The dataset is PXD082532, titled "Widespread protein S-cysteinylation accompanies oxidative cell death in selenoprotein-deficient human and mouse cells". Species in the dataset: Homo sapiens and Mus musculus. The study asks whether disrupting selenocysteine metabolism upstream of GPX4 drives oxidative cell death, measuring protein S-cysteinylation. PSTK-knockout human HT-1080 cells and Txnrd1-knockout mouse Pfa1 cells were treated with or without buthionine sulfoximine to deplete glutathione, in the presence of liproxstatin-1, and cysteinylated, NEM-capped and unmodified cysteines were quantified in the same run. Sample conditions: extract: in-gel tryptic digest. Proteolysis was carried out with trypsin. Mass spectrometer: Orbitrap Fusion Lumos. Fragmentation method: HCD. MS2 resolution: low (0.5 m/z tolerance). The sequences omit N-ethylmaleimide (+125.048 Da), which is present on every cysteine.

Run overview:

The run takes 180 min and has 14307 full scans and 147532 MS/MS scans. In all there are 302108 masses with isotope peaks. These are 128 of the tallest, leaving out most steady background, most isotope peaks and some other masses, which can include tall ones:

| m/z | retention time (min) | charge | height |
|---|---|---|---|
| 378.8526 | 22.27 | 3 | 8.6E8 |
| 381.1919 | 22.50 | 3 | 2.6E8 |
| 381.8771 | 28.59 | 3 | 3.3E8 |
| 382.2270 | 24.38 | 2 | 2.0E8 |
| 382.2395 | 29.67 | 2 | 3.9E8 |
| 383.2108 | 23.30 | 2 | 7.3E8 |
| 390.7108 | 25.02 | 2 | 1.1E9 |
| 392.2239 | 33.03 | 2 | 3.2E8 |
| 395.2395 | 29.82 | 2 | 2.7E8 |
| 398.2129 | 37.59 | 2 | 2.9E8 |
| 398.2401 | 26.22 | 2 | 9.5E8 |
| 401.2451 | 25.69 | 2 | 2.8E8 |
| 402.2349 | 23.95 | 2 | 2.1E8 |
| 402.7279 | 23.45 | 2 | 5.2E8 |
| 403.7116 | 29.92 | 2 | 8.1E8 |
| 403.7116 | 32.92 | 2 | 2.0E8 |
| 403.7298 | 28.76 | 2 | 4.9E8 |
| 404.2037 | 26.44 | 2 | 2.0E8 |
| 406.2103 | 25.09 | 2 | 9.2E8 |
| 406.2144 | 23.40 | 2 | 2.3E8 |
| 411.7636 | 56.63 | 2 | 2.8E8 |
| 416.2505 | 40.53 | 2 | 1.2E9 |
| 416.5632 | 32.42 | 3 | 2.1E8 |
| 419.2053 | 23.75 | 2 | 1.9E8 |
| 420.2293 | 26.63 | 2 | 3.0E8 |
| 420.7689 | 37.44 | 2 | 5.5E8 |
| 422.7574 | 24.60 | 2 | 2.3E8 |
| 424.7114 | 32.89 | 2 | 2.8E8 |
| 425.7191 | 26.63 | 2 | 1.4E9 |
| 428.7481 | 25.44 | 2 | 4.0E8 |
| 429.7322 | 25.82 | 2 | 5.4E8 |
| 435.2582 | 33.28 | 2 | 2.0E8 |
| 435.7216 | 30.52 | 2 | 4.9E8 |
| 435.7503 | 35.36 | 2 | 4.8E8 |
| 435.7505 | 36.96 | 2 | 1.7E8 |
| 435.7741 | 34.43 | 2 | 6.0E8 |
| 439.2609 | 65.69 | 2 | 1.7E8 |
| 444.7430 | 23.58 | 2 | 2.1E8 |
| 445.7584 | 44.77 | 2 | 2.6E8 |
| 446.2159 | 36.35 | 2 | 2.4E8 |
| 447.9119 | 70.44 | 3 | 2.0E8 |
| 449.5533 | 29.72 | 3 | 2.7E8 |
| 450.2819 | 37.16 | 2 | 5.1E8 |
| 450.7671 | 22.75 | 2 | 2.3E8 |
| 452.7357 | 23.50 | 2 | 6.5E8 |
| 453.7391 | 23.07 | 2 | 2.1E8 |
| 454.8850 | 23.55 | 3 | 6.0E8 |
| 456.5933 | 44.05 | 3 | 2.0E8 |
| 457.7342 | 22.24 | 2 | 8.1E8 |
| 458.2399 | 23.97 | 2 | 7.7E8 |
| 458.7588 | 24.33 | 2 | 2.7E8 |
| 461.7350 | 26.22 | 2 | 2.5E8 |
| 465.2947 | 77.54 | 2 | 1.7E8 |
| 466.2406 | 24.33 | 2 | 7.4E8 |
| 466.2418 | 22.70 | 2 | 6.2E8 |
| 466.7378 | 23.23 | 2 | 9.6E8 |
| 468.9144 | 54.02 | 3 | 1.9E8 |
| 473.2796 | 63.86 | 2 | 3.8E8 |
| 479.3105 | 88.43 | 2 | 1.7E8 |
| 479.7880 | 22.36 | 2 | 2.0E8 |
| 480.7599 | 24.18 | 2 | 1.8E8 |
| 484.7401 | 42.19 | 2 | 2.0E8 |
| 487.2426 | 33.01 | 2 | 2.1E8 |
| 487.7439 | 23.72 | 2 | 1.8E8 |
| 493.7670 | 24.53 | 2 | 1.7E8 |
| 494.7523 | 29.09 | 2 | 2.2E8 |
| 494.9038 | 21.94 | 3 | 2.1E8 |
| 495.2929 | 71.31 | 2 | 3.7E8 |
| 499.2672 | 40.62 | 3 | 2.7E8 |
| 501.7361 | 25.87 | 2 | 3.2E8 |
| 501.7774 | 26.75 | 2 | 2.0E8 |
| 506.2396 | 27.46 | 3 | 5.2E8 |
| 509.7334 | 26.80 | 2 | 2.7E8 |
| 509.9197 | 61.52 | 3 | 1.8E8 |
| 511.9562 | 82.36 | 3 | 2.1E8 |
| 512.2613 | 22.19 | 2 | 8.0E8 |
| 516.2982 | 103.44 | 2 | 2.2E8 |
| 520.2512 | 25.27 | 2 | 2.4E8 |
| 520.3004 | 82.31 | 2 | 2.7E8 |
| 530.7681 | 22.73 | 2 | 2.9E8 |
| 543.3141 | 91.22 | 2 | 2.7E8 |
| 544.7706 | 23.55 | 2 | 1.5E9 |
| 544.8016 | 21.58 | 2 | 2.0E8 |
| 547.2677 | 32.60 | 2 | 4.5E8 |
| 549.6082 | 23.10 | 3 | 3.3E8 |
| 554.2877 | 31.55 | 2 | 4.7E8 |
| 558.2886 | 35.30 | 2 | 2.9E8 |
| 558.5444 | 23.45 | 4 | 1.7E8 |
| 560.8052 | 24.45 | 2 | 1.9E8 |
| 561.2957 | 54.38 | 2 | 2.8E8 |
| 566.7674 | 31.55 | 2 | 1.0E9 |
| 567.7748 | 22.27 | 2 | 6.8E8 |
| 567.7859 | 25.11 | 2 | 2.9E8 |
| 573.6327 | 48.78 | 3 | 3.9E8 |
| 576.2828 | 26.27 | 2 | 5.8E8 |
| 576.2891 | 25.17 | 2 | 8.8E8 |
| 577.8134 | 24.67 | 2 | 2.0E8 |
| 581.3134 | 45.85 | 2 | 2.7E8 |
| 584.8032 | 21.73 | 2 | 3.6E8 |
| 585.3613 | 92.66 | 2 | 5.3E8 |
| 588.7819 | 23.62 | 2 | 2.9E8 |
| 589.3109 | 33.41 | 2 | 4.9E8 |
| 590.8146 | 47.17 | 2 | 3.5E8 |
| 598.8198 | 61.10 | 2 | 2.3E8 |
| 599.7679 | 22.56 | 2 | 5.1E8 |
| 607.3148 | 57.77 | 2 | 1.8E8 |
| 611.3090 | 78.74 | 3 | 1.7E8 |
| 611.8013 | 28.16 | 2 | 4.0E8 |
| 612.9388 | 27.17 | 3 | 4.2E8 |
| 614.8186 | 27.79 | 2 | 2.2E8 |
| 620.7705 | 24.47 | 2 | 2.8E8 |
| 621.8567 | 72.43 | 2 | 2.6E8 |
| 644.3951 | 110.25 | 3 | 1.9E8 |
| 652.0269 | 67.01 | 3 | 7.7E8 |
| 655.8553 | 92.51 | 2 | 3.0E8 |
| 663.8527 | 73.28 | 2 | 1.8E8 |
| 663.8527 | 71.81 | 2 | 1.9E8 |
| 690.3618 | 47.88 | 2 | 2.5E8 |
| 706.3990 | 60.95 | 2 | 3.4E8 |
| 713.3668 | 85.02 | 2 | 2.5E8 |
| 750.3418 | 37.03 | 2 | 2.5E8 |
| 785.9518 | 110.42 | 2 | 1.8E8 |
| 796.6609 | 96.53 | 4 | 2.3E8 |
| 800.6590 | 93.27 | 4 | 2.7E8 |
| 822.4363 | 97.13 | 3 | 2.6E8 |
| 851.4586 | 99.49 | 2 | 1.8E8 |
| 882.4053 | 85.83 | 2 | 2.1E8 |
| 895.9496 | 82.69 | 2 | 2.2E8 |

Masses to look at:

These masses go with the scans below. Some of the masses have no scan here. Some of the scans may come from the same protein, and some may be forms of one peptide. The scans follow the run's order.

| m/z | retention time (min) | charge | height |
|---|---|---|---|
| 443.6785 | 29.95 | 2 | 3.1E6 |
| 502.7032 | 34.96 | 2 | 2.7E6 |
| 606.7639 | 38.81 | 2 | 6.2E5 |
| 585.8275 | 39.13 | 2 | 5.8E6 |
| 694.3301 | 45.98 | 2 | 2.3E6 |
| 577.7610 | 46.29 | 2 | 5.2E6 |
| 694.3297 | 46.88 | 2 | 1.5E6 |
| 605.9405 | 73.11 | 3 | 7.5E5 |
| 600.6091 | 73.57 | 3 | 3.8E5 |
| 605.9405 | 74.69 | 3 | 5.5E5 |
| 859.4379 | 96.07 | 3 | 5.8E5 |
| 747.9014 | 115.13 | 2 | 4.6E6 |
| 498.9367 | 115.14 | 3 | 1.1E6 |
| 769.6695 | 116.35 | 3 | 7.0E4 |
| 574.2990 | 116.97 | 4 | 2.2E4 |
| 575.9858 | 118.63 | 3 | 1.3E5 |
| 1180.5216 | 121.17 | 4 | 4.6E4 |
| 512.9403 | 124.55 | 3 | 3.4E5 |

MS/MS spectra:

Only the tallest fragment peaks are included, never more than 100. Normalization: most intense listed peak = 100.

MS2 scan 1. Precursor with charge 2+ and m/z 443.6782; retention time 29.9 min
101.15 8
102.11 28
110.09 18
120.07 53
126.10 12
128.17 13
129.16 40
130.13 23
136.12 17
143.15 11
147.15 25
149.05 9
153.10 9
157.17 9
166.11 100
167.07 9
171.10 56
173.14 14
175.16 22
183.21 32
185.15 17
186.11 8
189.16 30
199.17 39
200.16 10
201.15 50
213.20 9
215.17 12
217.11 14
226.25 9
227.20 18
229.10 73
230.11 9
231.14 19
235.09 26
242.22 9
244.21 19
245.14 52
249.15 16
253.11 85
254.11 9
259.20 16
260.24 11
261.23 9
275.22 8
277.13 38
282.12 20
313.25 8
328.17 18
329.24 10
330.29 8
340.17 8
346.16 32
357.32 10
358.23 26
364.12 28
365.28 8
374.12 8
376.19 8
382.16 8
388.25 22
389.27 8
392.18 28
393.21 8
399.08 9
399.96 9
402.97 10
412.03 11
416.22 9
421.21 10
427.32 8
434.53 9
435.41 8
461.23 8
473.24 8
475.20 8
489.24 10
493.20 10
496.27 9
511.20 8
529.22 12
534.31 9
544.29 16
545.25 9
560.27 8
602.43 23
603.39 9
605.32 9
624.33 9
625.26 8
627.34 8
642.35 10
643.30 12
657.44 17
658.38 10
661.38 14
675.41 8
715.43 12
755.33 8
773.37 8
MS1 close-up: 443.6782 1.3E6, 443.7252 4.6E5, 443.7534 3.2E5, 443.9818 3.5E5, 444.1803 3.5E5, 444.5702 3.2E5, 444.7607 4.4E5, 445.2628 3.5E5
Proposed peptide: IDEFESM[+15.9949]
Confidence: 99%
Explained peaks:
ion	m/z
imm(F)	120.07
y1	166.11
a2	201.15
b2	229.10
y2	253.11
b3-18	340.17
b3	358.23
y3	382.16
y4	529.22
y6-18	755.33
y6	773.37

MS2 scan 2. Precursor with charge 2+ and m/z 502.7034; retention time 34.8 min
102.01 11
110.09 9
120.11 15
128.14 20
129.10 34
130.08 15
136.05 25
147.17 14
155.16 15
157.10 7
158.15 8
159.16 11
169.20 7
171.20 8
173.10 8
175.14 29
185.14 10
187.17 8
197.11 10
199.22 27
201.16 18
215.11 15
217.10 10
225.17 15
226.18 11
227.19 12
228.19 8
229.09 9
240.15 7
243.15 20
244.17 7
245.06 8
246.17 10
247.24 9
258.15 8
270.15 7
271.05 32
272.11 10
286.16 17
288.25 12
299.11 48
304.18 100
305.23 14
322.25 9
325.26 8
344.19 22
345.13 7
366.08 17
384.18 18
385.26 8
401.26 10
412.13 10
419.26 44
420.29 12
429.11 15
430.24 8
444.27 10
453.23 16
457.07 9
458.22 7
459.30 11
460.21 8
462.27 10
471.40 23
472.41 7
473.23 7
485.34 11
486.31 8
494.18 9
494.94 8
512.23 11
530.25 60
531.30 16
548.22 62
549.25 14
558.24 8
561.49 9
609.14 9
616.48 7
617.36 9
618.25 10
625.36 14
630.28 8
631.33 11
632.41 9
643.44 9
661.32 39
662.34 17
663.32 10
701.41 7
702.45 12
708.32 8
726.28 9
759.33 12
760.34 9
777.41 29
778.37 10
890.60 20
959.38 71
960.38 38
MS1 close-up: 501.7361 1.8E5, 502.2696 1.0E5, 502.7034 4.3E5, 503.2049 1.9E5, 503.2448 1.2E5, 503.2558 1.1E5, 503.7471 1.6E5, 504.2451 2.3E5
Proposed peptide: CDLEDER
Confidence: 99%
Explained peaks:
ion	m/z
y1-18	157.10
y1-17	158.15
y1	175.14
a1	201.16
y2-18	286.16
y2	304.18
b2	344.19
y3	419.26
y3 iso1	420.29
a3	429.11
b3	457.07
y4	548.22
y4 iso1	549.25
a4	558.24
y5	661.32
y5 iso1	662.34
b5	701.41
y6-17	759.33

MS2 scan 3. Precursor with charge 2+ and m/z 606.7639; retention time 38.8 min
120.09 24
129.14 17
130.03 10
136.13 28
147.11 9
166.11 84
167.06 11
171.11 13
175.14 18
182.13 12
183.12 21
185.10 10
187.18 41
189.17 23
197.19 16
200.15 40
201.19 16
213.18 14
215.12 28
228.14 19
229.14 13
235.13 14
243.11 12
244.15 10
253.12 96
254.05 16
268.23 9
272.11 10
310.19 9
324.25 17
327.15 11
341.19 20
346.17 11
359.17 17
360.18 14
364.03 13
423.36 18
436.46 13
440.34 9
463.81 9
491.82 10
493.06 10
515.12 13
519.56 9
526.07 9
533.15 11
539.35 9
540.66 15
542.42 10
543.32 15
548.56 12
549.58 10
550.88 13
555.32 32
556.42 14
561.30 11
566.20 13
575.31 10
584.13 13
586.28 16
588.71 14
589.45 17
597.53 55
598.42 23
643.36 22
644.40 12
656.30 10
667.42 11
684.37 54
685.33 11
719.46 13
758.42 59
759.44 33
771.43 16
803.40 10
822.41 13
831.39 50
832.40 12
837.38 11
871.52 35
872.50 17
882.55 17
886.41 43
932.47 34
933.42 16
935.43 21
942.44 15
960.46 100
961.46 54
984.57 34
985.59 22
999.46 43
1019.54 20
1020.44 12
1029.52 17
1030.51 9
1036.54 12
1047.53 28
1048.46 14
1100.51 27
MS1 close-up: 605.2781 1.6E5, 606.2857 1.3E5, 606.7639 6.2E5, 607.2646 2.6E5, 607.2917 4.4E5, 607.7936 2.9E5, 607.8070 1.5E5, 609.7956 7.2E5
Compared with scan 1, the neutral mass is about 326.17 Da heavier. Shared peaks include scan 1's y1 and y2. Shifted by that mass: scan 1's b2 to 555.32 (b4 here), b3 to 684.37 (b5 here).
Proposed peptide: [+42.0106]-QRIDEFESM[+15.9949]
Confidence: 90%
Explained peaks:
ion	m/z
imm(F)	120.09
y1	166.11
b1	171.11
y2-18	235.13
y2	253.12
b2-17	310.19
b2	327.15
b3-17	423.36
b3	440.34
b4	555.32
b4 iso1	556.42
precursor-18(2+)	597.53
b5	684.37
b5 iso1	685.33
b6	831.39
b6 iso1	832.40
y7	886.41
b7-18	942.44
b7	960.46
b7 iso1	961.46
b8-18	1029.52
b8	1047.53
b8 iso1	1048.46

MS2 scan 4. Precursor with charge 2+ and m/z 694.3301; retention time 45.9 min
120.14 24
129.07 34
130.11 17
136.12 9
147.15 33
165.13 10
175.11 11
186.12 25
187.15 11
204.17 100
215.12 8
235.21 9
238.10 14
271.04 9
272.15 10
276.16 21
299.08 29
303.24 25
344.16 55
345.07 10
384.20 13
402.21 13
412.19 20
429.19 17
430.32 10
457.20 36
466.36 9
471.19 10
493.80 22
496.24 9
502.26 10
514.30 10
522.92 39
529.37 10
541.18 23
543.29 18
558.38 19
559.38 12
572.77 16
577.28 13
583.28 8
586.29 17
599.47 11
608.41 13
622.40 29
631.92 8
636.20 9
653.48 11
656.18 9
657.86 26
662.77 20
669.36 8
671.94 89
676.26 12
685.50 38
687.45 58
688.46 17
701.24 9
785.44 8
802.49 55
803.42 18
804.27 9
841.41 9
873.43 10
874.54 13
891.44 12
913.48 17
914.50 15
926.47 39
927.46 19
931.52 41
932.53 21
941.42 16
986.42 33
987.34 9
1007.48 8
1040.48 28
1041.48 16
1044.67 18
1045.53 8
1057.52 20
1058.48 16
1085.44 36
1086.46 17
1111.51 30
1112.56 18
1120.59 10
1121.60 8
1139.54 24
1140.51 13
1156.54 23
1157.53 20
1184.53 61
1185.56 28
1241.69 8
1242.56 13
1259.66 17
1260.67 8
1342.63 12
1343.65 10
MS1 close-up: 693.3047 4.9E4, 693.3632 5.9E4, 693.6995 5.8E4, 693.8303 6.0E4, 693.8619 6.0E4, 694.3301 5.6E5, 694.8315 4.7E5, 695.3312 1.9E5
Against scan 2, this peptide measures about 383.25 Da heavier. The peaks in common include that scan's b2, b3 and b5. Shifted by that mass: that scan's y1 to 558.38 (y5 here), y2 to 687.45 (y6 here), y3 to 802.49 (y7 here), y4 to 931.52 (y8 here), y5 to 1044.67 (y9 here).
Proposed peptide: CDLEDERVVGK
Confidence: 99%
Explained peaks:
ion	m/z
y1-18	129.07
y1	147.15
y2-18	186.12
y2	204.17
y3	303.24
b2	344.16
y4	402.21
a3	429.19
b3	457.20
y8(2+)	466.36
y9(2+)	522.92
y5	558.38
b4	586.29
precursor-18(2+)	685.50
y6	687.45
y6 iso1	688.46
b5	701.24
y7-17	785.44
y7	802.49
y7 iso1	803.42
y8-18	913.48
y8	931.52
y8 iso1	932.53
b7	986.42
b7 iso1	987.34
y9	1044.67
y9 iso1	1045.53
b8	1085.44
b8 iso1	1086.46
b9	1184.53
b9 iso1	1185.56
b10	1241.69

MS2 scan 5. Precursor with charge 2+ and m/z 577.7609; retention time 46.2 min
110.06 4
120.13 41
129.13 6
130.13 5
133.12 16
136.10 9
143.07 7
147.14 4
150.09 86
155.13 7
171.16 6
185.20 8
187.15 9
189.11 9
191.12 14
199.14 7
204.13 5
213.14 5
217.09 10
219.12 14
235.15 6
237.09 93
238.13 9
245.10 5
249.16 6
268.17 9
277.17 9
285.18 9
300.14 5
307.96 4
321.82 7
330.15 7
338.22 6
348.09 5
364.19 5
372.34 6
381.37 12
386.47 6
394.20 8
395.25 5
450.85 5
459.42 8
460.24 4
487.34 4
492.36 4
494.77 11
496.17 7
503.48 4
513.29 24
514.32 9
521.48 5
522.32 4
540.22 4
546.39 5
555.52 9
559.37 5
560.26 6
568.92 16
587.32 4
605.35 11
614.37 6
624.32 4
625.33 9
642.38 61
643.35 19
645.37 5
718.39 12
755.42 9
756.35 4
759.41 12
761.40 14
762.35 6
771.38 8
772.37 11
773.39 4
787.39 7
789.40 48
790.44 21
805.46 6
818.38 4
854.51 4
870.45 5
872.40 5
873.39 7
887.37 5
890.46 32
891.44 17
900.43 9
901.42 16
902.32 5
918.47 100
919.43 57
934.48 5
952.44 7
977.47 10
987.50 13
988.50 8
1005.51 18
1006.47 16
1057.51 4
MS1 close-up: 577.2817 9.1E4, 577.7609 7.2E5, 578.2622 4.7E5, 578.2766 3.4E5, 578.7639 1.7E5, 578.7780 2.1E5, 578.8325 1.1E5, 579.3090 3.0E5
Proposed peptide: QRIDEFESM
Confidence: 99%
Explained peaks:
ion	m/z
imm(F)	120.13
y1	150.09
y2-18	219.12
y2	237.09
b2-17	268.17
b2	285.18
b3-17	381.37
b4 or y4	513.29
precursor-18(2+)	568.92
a5	614.37
b5-17	625.33
b5 or y5	642.38
a6	761.40
b6-18	771.38
b6-17	772.37
b6-17 iso1	773.39
b6	789.40
b6 iso1	790.44
y7	870.45
a7	890.46
b7-18	900.43
b7-17	901.42
b7-17 iso1	902.32
b7	918.47
b7 iso1	919.43
a8	977.47
b8-18	987.50
b8	1005.51

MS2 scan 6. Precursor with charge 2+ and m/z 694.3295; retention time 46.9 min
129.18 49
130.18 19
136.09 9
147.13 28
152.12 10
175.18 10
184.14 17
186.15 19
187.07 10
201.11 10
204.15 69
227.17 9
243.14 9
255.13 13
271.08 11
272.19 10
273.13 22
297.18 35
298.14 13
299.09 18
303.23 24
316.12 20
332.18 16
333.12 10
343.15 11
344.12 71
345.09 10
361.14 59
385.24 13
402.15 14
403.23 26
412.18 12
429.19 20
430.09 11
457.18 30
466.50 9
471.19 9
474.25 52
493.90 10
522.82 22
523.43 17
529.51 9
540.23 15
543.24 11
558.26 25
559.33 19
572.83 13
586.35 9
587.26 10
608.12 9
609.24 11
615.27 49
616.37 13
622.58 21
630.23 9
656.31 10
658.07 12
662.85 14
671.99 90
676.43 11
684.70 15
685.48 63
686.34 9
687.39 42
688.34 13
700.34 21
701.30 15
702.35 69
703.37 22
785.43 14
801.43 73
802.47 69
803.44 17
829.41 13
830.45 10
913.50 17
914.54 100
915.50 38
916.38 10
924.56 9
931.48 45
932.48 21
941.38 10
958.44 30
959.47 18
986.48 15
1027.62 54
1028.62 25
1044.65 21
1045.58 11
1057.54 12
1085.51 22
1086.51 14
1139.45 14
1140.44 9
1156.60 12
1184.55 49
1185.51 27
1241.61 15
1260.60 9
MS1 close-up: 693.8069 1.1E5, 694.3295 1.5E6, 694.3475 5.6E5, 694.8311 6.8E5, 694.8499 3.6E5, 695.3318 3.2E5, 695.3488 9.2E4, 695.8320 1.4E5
Same precursor as scan 4. The peaks in common include scan 4's y2, y3, y6, y7, y8, y8(2+), y9 and y9(2+).
Proposed peptide: CDLEDERVVGK
Confidence: 99%
Explained peaks:
ion	m/z
y1-18	129.18
y1	147.13
y2-18	186.15
a1	201.11
y2	204.15
y3	303.23
a2	316.12
b2	344.12
y4-17	385.24
y4 or y7(2+)	402.15
a3	429.19
b3	457.18
y8(2+)	466.50
y9(2+)	522.82
a4 or y5	558.26
b4	586.35
precursor-18(2+)	685.48
y6	687.39
y6 iso1	688.34
y7-17	785.43
y7	802.47
y7 iso1	803.44
y8-18	913.50
y8	931.48
y8 iso1	932.48
b7	986.48
y9	1044.65
y9 iso1	1045.58
b8	1085.51
b8 iso1	1086.51
b9	1184.55
b9 iso1	1185.51
b10	1241.61

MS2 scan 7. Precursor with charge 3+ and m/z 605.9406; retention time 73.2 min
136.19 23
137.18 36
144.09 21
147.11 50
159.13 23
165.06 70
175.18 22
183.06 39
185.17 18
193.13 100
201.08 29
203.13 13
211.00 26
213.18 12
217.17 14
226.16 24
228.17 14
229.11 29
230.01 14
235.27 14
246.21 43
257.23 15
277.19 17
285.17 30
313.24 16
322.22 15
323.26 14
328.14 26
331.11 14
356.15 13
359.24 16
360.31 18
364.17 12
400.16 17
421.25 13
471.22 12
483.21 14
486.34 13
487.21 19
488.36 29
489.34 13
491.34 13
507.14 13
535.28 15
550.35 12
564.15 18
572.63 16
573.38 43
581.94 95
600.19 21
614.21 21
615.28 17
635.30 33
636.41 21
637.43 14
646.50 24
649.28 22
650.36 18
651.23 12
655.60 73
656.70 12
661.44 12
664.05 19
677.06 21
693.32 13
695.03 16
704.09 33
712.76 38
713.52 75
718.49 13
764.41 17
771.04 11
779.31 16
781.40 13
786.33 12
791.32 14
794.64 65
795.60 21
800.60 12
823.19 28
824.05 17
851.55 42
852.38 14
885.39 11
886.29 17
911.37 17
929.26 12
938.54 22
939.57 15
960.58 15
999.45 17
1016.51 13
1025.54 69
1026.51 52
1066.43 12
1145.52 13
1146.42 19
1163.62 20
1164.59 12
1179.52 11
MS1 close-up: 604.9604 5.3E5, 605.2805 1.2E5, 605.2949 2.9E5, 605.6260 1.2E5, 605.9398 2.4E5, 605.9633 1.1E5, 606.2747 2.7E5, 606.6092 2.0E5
Proposed peptide: [+42.0106]-EGYDFHSSSEFEIVK
Confidence: 85%
Alternative assignments: none of these, 15%
Explained peaks:
ion	m/z
imm(Y)	136.19
a1	144.09
y1	147.11
a2	201.08
y2-18	228.17
b2	229.11
y2	246.21
y3	359.24
a3	364.17
b8(2+)	483.21
y4	488.36
y4 iso1	489.34
b4	507.14
y10(2+)	581.94
precursor-18(3+)	600.19
y5	635.30
y11(2+)	655.60
y12(2+)	712.76
y6	764.41
b6	791.32
y13(2+)	794.64
y14(2+)	823.19
y7	851.55
y7 iso1	852.38
y8	938.54
y8 iso1	939.57
y9	1025.54
y9 iso1	1026.51

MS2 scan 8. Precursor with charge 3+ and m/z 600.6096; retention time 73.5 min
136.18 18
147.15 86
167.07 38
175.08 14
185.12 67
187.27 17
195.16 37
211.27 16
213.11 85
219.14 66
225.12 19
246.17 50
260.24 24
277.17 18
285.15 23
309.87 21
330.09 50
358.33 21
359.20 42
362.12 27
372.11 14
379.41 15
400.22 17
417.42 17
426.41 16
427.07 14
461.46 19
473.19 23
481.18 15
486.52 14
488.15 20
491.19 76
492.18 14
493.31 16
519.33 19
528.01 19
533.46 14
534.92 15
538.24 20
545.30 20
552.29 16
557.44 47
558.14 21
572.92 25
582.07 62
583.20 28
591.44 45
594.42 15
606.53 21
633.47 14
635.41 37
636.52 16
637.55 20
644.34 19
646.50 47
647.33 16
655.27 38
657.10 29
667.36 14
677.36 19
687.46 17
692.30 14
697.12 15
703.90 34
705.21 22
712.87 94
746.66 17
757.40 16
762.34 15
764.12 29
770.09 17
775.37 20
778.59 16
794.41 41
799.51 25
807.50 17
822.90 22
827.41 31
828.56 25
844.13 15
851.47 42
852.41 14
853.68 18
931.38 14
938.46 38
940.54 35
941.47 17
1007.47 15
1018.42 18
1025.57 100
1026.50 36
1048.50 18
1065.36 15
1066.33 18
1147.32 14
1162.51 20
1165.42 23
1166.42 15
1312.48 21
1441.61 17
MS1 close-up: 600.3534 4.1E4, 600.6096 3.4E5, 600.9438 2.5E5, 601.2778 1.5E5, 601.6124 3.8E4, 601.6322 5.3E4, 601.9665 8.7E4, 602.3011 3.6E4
Relative to scan 7, the neutral mass is about 15.99 Da lighter. Shared peaks include scan 7's y7, y8, y9, y10(2+), y11(2+), y12(2+), y13(2+) and y14(2+). Shifted by that mass: that scan's b2 to 213.11, b4 to 491.19, b6 to 775.37.
Proposed peptide: [+26.0157]-EGYDFHSSSEFEIVK
Confidence: 50%
Alternative assignments: none of these, 50%
Explained peaks:
ion	m/z
imm(Y)	136.18
y1	147.15
a2	185.12
b2	213.11
y2	246.17
y3	359.20
y7(2+)	426.41
b4-18	473.19
b4	491.19
b4 iso1	492.18
y10(2+)	582.07
y5	635.41
y5 iso1	636.52
y11(2+)	655.27
b11(2+)	657.10
y12(2+)	712.87
b6	775.37
y13(2+)	794.41
y14(2+)	822.90
b14(2+)	827.41
y7	851.47
y7 iso1	852.41
b8-18	931.38
y8	938.46
b9-18	1018.42
y9	1025.57
y9 iso1	1026.50
y10	1162.51
b10	1165.42
b10 iso1	1166.42
b11	1312.48
b12	1441.61

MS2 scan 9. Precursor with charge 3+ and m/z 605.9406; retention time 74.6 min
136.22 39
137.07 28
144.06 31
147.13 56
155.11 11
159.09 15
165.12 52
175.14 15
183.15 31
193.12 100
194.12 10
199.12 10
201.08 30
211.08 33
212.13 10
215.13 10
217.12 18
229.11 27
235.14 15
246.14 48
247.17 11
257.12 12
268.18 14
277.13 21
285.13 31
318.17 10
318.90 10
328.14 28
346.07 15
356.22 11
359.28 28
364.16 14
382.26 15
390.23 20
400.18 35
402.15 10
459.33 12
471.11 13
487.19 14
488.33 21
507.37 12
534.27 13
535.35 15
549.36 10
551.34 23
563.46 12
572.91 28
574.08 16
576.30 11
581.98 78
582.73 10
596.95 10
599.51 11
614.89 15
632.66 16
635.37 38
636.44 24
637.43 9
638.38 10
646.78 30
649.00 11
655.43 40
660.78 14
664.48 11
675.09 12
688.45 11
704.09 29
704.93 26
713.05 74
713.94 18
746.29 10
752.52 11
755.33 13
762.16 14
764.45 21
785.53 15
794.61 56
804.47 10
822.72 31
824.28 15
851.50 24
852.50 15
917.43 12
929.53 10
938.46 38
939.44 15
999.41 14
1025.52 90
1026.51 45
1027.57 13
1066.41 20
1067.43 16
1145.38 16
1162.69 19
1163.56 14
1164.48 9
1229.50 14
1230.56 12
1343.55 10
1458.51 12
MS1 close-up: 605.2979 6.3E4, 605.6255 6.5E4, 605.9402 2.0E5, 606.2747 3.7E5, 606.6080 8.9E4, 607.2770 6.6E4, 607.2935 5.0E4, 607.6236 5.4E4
The same precursor as scan 7. Shared peaks include that scan's y7, y8, y9, y10(2+), y11(2+), y12(2+), y13(2+) and y14(2+).
Proposed peptide: [+42.0106]-EGYDFHSSSEFEIVK
Confidence: 80%
Alternative assignments: none of these, 20%
Explained peaks:
ion	m/z
imm(Y)	136.22
a1	144.06
y1	147.13
a2	201.08
b2-18	211.08
b2	229.11
y2	246.14
y5(2+)	318.17
y3	359.28
a3	364.16
y4	488.33
y10(2+)	581.98
y5	635.37
y11(2+)	655.43
y12(2+)	713.05
y6	764.45
y13(2+)	794.61
y14(2+)	822.72
y7	851.50
y7 iso1	852.50
y8	938.46
y8 iso1	939.44
y9	1025.52
y9 iso1	1026.51
y10	1162.69
y10 iso1	1163.56

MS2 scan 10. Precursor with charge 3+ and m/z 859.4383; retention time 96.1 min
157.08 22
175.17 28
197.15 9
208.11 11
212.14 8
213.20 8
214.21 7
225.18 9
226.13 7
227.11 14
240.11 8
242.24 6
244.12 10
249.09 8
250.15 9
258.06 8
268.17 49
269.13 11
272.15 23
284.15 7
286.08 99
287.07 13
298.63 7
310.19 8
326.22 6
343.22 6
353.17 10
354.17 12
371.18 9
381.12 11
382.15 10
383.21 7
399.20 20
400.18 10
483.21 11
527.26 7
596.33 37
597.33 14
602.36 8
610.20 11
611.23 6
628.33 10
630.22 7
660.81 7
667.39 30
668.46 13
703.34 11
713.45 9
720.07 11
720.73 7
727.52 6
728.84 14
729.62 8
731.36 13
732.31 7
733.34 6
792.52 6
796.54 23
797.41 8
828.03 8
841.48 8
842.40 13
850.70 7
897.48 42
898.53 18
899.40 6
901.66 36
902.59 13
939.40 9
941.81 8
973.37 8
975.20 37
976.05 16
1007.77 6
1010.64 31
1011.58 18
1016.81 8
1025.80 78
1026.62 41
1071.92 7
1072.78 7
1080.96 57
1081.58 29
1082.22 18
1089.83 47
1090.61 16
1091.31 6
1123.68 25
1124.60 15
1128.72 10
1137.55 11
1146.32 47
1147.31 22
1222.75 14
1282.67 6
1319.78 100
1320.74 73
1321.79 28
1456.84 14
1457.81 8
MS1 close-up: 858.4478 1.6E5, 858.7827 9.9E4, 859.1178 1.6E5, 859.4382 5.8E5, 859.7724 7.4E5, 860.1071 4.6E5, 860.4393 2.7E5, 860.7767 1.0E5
Proposed peptide: [+42.0106]-DQLQTFSEEHPVLLTEAPLNPR
Confidence: 55%
Alternative assignments: none of these, 45%
Explained peaks:
ion	m/z
y1-18	157.08
y1	175.17
y4(2+)	250.15
a2	258.06
b2-18	268.17
y2	272.15
b2	286.08
y5(2+)	298.63
a3	371.18
b3-18	381.12
b3	399.20
b4	527.26
y5	596.33
y5 iso1	597.33
b5-18	610.20
b5	628.33
y6	667.39
y6 iso1	668.46
y13-18(2+)	720.07
b12(2+)	727.52
y13(2+)	728.84
y7	796.54
y7 iso1	797.41
y8	897.48
y8 iso1	898.53
y16(2+)	901.66
b8-18	973.37
y17(2+)	975.20
y9	1010.64
y9 iso1	1011.58
y18(2+)	1025.80
y19(2+)	1089.83
y10	1123.68
y10 iso1	1124.60
y20(2+)	1146.32
y11	1222.75
y12	1319.78
y12 iso1	1320.74
y13	1456.84
y13 iso1	1457.81

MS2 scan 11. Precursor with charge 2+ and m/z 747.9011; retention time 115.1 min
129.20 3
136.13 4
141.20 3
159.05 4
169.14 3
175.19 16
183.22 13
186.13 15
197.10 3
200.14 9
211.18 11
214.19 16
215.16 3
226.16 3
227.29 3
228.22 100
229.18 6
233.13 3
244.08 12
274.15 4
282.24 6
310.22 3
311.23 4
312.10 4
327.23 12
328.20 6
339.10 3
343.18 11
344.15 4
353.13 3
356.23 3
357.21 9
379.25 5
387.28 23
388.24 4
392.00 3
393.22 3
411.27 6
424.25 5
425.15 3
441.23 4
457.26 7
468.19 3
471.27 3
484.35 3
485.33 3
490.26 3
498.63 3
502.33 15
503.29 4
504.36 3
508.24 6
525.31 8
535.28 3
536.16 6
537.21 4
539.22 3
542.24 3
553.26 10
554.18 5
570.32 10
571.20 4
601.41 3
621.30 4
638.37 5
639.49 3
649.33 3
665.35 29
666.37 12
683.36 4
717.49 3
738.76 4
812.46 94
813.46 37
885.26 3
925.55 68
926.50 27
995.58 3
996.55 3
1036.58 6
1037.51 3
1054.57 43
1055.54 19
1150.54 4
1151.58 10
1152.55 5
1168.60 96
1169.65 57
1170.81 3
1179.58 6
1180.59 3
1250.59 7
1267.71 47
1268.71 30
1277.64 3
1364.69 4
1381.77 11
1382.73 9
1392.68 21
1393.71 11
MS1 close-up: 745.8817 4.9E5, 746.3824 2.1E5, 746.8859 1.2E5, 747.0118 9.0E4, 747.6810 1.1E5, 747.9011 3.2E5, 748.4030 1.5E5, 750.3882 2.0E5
Proposed peptide: INVNEIFYDLVR
Confidence: 99%
Explained peaks:
ion	m/z
imm(Y)	136.13
y1	175.19
a2	200.14
b2-17	211.18
b2	228.22
y2	274.15
b3-17	310.22
b3	327.23
y3	387.28
y3 iso1	388.24
b4-17	424.25
b4	441.23
y4-18	484.35
y4-17	485.33
y4	502.33
y4 iso1	503.29
a5	542.24
b5-17	553.26
b5-17 iso1	554.18
b5	570.32
b5 iso1	571.20
y5	665.35
b6	683.36
y6	812.46
y6 iso1	813.46
y7	925.55
y7 iso1	926.50
y8-18	1036.58
y8	1054.57
y8 iso1	1055.54
y9-18	1150.54
y9-17	1151.58
y9-17 iso1	1152.55
y9	1168.60
y9 iso1	1169.65
y10	1267.71
y10 iso1	1268.71
y11-17	1364.69
y11	1381.77
y11 iso1	1382.73

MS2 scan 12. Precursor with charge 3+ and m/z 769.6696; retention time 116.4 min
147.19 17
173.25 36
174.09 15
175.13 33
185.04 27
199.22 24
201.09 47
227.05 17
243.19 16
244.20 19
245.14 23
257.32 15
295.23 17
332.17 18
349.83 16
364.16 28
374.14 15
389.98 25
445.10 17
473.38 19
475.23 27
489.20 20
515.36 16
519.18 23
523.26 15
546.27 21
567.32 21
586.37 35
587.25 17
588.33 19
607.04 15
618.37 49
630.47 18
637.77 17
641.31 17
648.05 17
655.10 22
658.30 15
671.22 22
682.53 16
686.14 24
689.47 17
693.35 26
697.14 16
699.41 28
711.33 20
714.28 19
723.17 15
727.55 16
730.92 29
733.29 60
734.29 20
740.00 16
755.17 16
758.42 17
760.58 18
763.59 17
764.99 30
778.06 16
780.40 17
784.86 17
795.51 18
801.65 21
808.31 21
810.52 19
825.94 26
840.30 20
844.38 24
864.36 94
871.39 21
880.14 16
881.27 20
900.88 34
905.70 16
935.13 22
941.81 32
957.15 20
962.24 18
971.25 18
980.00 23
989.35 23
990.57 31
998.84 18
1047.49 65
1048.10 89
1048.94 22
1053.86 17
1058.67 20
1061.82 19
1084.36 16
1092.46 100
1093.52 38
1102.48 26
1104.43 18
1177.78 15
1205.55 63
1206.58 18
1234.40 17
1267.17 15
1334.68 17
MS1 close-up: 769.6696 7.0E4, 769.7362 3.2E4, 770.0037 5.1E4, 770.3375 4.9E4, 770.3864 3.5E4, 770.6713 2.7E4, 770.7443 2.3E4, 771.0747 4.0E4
Proposed peptide: EDFATFDYILCMDESNLR
Confidence: 99%
Explained peaks:
ion	m/z
y1	175.13
b2-18	227.05
b2 or y4(2+)	245.14
a3	364.16
b3-18	374.14
y4	489.20
b5-18	546.27
y5	618.37
b6	711.33
y6	733.29
y6 iso1	734.29
b7-18	808.31
y7	864.36
b14-18(2+)	900.88
b8	989.35
y8	1092.46
y8 iso1	1093.52
b9	1102.48
y9	1205.55
y9 iso1	1206.58

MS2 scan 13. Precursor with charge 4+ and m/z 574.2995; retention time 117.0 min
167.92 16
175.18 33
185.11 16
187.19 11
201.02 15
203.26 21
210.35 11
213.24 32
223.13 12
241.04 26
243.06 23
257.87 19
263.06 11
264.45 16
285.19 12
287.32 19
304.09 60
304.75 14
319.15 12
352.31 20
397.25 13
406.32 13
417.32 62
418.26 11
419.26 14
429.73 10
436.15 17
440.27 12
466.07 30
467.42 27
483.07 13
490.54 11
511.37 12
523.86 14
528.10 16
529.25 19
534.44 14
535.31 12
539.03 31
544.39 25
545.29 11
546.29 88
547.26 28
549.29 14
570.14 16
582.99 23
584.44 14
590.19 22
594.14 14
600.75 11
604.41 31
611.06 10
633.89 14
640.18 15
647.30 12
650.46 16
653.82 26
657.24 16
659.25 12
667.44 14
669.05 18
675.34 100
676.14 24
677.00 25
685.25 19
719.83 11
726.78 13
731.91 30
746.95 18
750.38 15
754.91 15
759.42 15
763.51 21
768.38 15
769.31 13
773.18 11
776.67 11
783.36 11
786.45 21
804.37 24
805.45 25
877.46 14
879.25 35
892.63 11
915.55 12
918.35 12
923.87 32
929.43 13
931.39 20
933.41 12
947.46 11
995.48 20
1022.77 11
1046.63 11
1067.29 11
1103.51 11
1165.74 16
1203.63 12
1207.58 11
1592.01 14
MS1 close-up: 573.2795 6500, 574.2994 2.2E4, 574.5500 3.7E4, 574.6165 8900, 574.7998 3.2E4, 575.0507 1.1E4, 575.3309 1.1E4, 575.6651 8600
Proposed peptide: LVM[+15.9949]ASLYHIYVALEEEIER
Confidence: 99%
Explained peaks:
ion	m/z
y1	175.18
a2	185.11
b2	213.24
y2	304.09
y3	417.32
y3 iso1	418.26
b8(2+)	466.07
y4-17	529.25
y9(2+)	544.39
y4	546.29
y4 iso1	547.26
precursor-18(4+)	570.14
b10(2+)	604.41
b11(2+)	653.82
y5	675.34
y5 iso1	676.14
y6-18	786.45
y6	804.37
b8	931.39
b10	1207.58

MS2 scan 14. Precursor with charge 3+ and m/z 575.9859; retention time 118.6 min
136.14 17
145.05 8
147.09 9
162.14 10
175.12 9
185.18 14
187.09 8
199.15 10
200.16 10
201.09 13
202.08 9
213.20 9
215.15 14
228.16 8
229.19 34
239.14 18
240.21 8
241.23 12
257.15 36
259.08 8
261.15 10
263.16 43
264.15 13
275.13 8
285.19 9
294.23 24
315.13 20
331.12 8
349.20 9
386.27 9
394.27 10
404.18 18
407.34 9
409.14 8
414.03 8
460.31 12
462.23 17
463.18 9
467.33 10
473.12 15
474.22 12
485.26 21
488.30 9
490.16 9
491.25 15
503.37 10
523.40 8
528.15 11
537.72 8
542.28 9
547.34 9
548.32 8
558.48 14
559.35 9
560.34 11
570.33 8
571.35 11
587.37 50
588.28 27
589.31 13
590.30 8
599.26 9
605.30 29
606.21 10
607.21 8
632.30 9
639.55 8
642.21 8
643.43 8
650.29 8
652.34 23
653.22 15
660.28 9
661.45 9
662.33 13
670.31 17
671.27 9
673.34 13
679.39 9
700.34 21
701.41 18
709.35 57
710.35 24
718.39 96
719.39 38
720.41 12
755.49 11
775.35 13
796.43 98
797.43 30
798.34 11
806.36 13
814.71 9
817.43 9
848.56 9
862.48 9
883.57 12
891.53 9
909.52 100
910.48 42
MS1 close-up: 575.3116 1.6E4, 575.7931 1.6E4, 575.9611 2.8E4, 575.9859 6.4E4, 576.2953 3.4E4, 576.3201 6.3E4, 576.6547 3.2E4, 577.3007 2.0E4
Proposed peptide: [+42.0106]-TLFSNIVLSGGSTLFK
Confidence: 85%
Alternative assignments: none of these, 15%
Explained peaks:
ion	m/z
y1	147.09
a2	229.19
b2-18	239.14
b2	257.15
y2	294.23
b3	404.18
y3	407.34
b7(2+)	409.14
b4	491.25
b5-18	587.37
b5	605.30
b5 iso1	606.21
y6	652.34
b6-18	700.34
y7	709.35
y7 iso1	710.35
b6	718.39
b6 iso1	719.39
y8	796.43
y8 iso1	797.43
b7	817.43
y9	909.52
y9 iso1	910.48

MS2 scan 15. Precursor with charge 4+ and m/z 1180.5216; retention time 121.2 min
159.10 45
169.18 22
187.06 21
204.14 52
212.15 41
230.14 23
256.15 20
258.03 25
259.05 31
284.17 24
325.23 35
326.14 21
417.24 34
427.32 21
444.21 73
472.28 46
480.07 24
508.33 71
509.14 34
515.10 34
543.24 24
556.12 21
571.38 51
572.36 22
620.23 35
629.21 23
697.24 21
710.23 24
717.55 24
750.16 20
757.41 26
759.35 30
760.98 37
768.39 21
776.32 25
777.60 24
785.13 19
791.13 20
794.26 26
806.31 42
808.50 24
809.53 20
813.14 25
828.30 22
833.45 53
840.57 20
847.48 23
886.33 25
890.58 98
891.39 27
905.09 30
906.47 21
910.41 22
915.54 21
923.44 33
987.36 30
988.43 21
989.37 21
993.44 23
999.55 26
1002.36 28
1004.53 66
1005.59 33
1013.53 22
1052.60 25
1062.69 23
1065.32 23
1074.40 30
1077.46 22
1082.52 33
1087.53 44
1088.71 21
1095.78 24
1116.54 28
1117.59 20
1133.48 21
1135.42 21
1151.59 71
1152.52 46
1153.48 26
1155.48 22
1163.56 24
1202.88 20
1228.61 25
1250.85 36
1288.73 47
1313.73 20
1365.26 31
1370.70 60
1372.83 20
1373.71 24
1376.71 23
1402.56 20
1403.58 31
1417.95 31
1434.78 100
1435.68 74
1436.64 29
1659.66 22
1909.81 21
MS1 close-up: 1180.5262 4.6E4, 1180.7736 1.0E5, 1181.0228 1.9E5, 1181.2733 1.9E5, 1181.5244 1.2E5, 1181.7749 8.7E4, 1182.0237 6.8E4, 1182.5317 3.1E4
Proposed peptide: AWWSNMFSFDNYEGSAPNLYVWNDM[+15.9949]NEPSVFNGPEVTM[+15.9949]LK
Confidence: 85%
Alternative assignments: none of these, 15%
Explained peaks:
ion	m/z
imm(W)	159.10
y3(2+)	204.14
a2	230.14
b2	258.03
y7(2+)	417.24
b3	444.21
y4	508.33
b6-17	759.35
b6	776.32
y7	833.45
y8	890.58
y8 iso1	891.39
b7-17	906.47
b7	923.44
b8-17	993.44
y9	1004.53
y9 iso1	1005.59
y10	1151.59
y10 iso1	1152.52
y23(2+)	1365.26
y13	1434.78
y13 iso1	1435.68

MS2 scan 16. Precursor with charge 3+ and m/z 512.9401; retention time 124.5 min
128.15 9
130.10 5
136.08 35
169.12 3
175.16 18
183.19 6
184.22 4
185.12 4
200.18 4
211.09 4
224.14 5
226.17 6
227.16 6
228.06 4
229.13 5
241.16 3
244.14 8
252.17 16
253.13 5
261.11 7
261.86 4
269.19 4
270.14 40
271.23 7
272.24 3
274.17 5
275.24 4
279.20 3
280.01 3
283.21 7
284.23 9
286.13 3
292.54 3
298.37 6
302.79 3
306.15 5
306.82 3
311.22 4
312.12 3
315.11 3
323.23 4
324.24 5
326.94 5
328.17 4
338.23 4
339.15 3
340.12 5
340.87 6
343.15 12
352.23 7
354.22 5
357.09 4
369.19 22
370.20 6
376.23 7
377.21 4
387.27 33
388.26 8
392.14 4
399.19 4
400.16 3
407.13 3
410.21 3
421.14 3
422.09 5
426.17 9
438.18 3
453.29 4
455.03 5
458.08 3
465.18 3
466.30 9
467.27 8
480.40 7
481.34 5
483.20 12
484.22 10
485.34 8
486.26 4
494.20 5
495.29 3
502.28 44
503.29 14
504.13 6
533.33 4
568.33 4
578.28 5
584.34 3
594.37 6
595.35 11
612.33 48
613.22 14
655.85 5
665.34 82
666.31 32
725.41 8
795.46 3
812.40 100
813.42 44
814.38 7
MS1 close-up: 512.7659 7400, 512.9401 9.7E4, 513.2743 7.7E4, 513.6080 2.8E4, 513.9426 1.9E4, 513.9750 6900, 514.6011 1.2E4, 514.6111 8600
Compared with scan 11, the neutral mass is about 42.01 Da heavier. The peaks in common include that scan's y1, y2, y3, y4, y5 and y6. Moved by the same mass: that scan's b2 to 270.14, b3 to 369.19, b4 to 483.20, b5 to 612.33, b6 to 725.41.
Proposed peptide: [+42.0106]-INVNEIFYDLVR
Confidence: 80%
Alternative assignments: none of these, 20%
Explained peaks:
ion	m/z
a1	128.15
imm(Y)	136.08
y1	175.16
b2	270.14
y2	274.17
b3	369.19
y3	387.27
y3 iso1	388.26
b4-17	466.30
b4	483.20
y4	502.28
y4 iso1	503.29
b5-17	595.35
b5	612.33
b5 iso1	613.22
y5	665.34
y5 iso1	666.31
b6	725.41
y6	812.40
y6 iso1	813.42

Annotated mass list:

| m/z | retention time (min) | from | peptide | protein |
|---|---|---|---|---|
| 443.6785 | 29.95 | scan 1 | IDEFESM[+15.9949] | MSN (or a close relative) |
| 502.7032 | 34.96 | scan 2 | CDLEDER | RAP1A (or a close relative) |
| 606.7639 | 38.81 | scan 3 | [+42.0106]-QRIDEFESM[+15.9949] | MSN (or a close relative) |
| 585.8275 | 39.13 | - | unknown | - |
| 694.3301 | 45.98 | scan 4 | CDLEDERVVGK | RAP1A (or a close relative) |
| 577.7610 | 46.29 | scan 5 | QRIDEFESM | MSN (or a close relative) |
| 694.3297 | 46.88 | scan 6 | CDLEDERVVGK | RAP1A (or a close relative) |
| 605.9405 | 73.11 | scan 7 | [+42.0106]-EGYDFHSSSEFEIVK | ACTR1A |
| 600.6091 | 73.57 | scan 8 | [+26.0157]-EGYDFHSSSEFEIVK (uncertain) | ACTR1A, if the peptide is right |
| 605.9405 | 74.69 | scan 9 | [+42.0106]-EGYDFHSSSEFEIVK (uncertain) | ACTR1A, if the peptide is right |
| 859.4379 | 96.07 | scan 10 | [+42.0106]-DQLQTFSEEHPVLLTEAPLNPR (uncertain) | ACTR1A, if the peptide is right |
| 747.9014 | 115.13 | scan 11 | INVNEIFYDLVR | RAP1A (or a close relative) |
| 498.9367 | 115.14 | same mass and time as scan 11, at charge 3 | INVNEIFYDLVR | RAP1A (or a close relative) |
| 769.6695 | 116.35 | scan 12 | EDFATFDYILCMDESNLR | ACP1 |
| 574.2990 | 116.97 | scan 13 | LVM[+15.9949]ASLYHIYVALEEEIER | HMOX1 |
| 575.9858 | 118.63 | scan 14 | [+42.0106]-TLFSNIVLSGGSTLFK | ACTR1A (or a close relative) |
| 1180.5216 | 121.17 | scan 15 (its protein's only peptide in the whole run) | AWWSNMFSFDNYEGSAPNLYVWNDM[+15.9949]NEPSVFNGPEVTM[+15.9949]LK | Ganab (rests on one peptide) |
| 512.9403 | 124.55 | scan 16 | [+42.0106]-INVNEIFYDLVR (uncertain) | RAP1A (or a close relative), if the peptide is right |

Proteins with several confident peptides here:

- Scans 1, 3 and 5: 2 peptides of Moesin (MSN, P26038, Homo sapiens). These scans cover residues 569-577 of its 577 residues. Each could also come from a close relative.
- Scans 2, 4, 6 and 11: 3 peptides of Ras-related protein Rap-1A (RAP1A, P62834, Homo sapiens). These scans cover residues 118-128 and 152-163 of its 184 residues. Each could also come from a close relative. Scan 16 may belong here too.
- Scans 7 and 14: 2 peptides of Alpha-centractin (ACTR1A, P61163, Homo sapiens). These scans cover residues 201-215 and 293-308 of its 376 residues. 1 of the peptides could also come from a close relative. Scans 8, 9 and 10 may belong here too.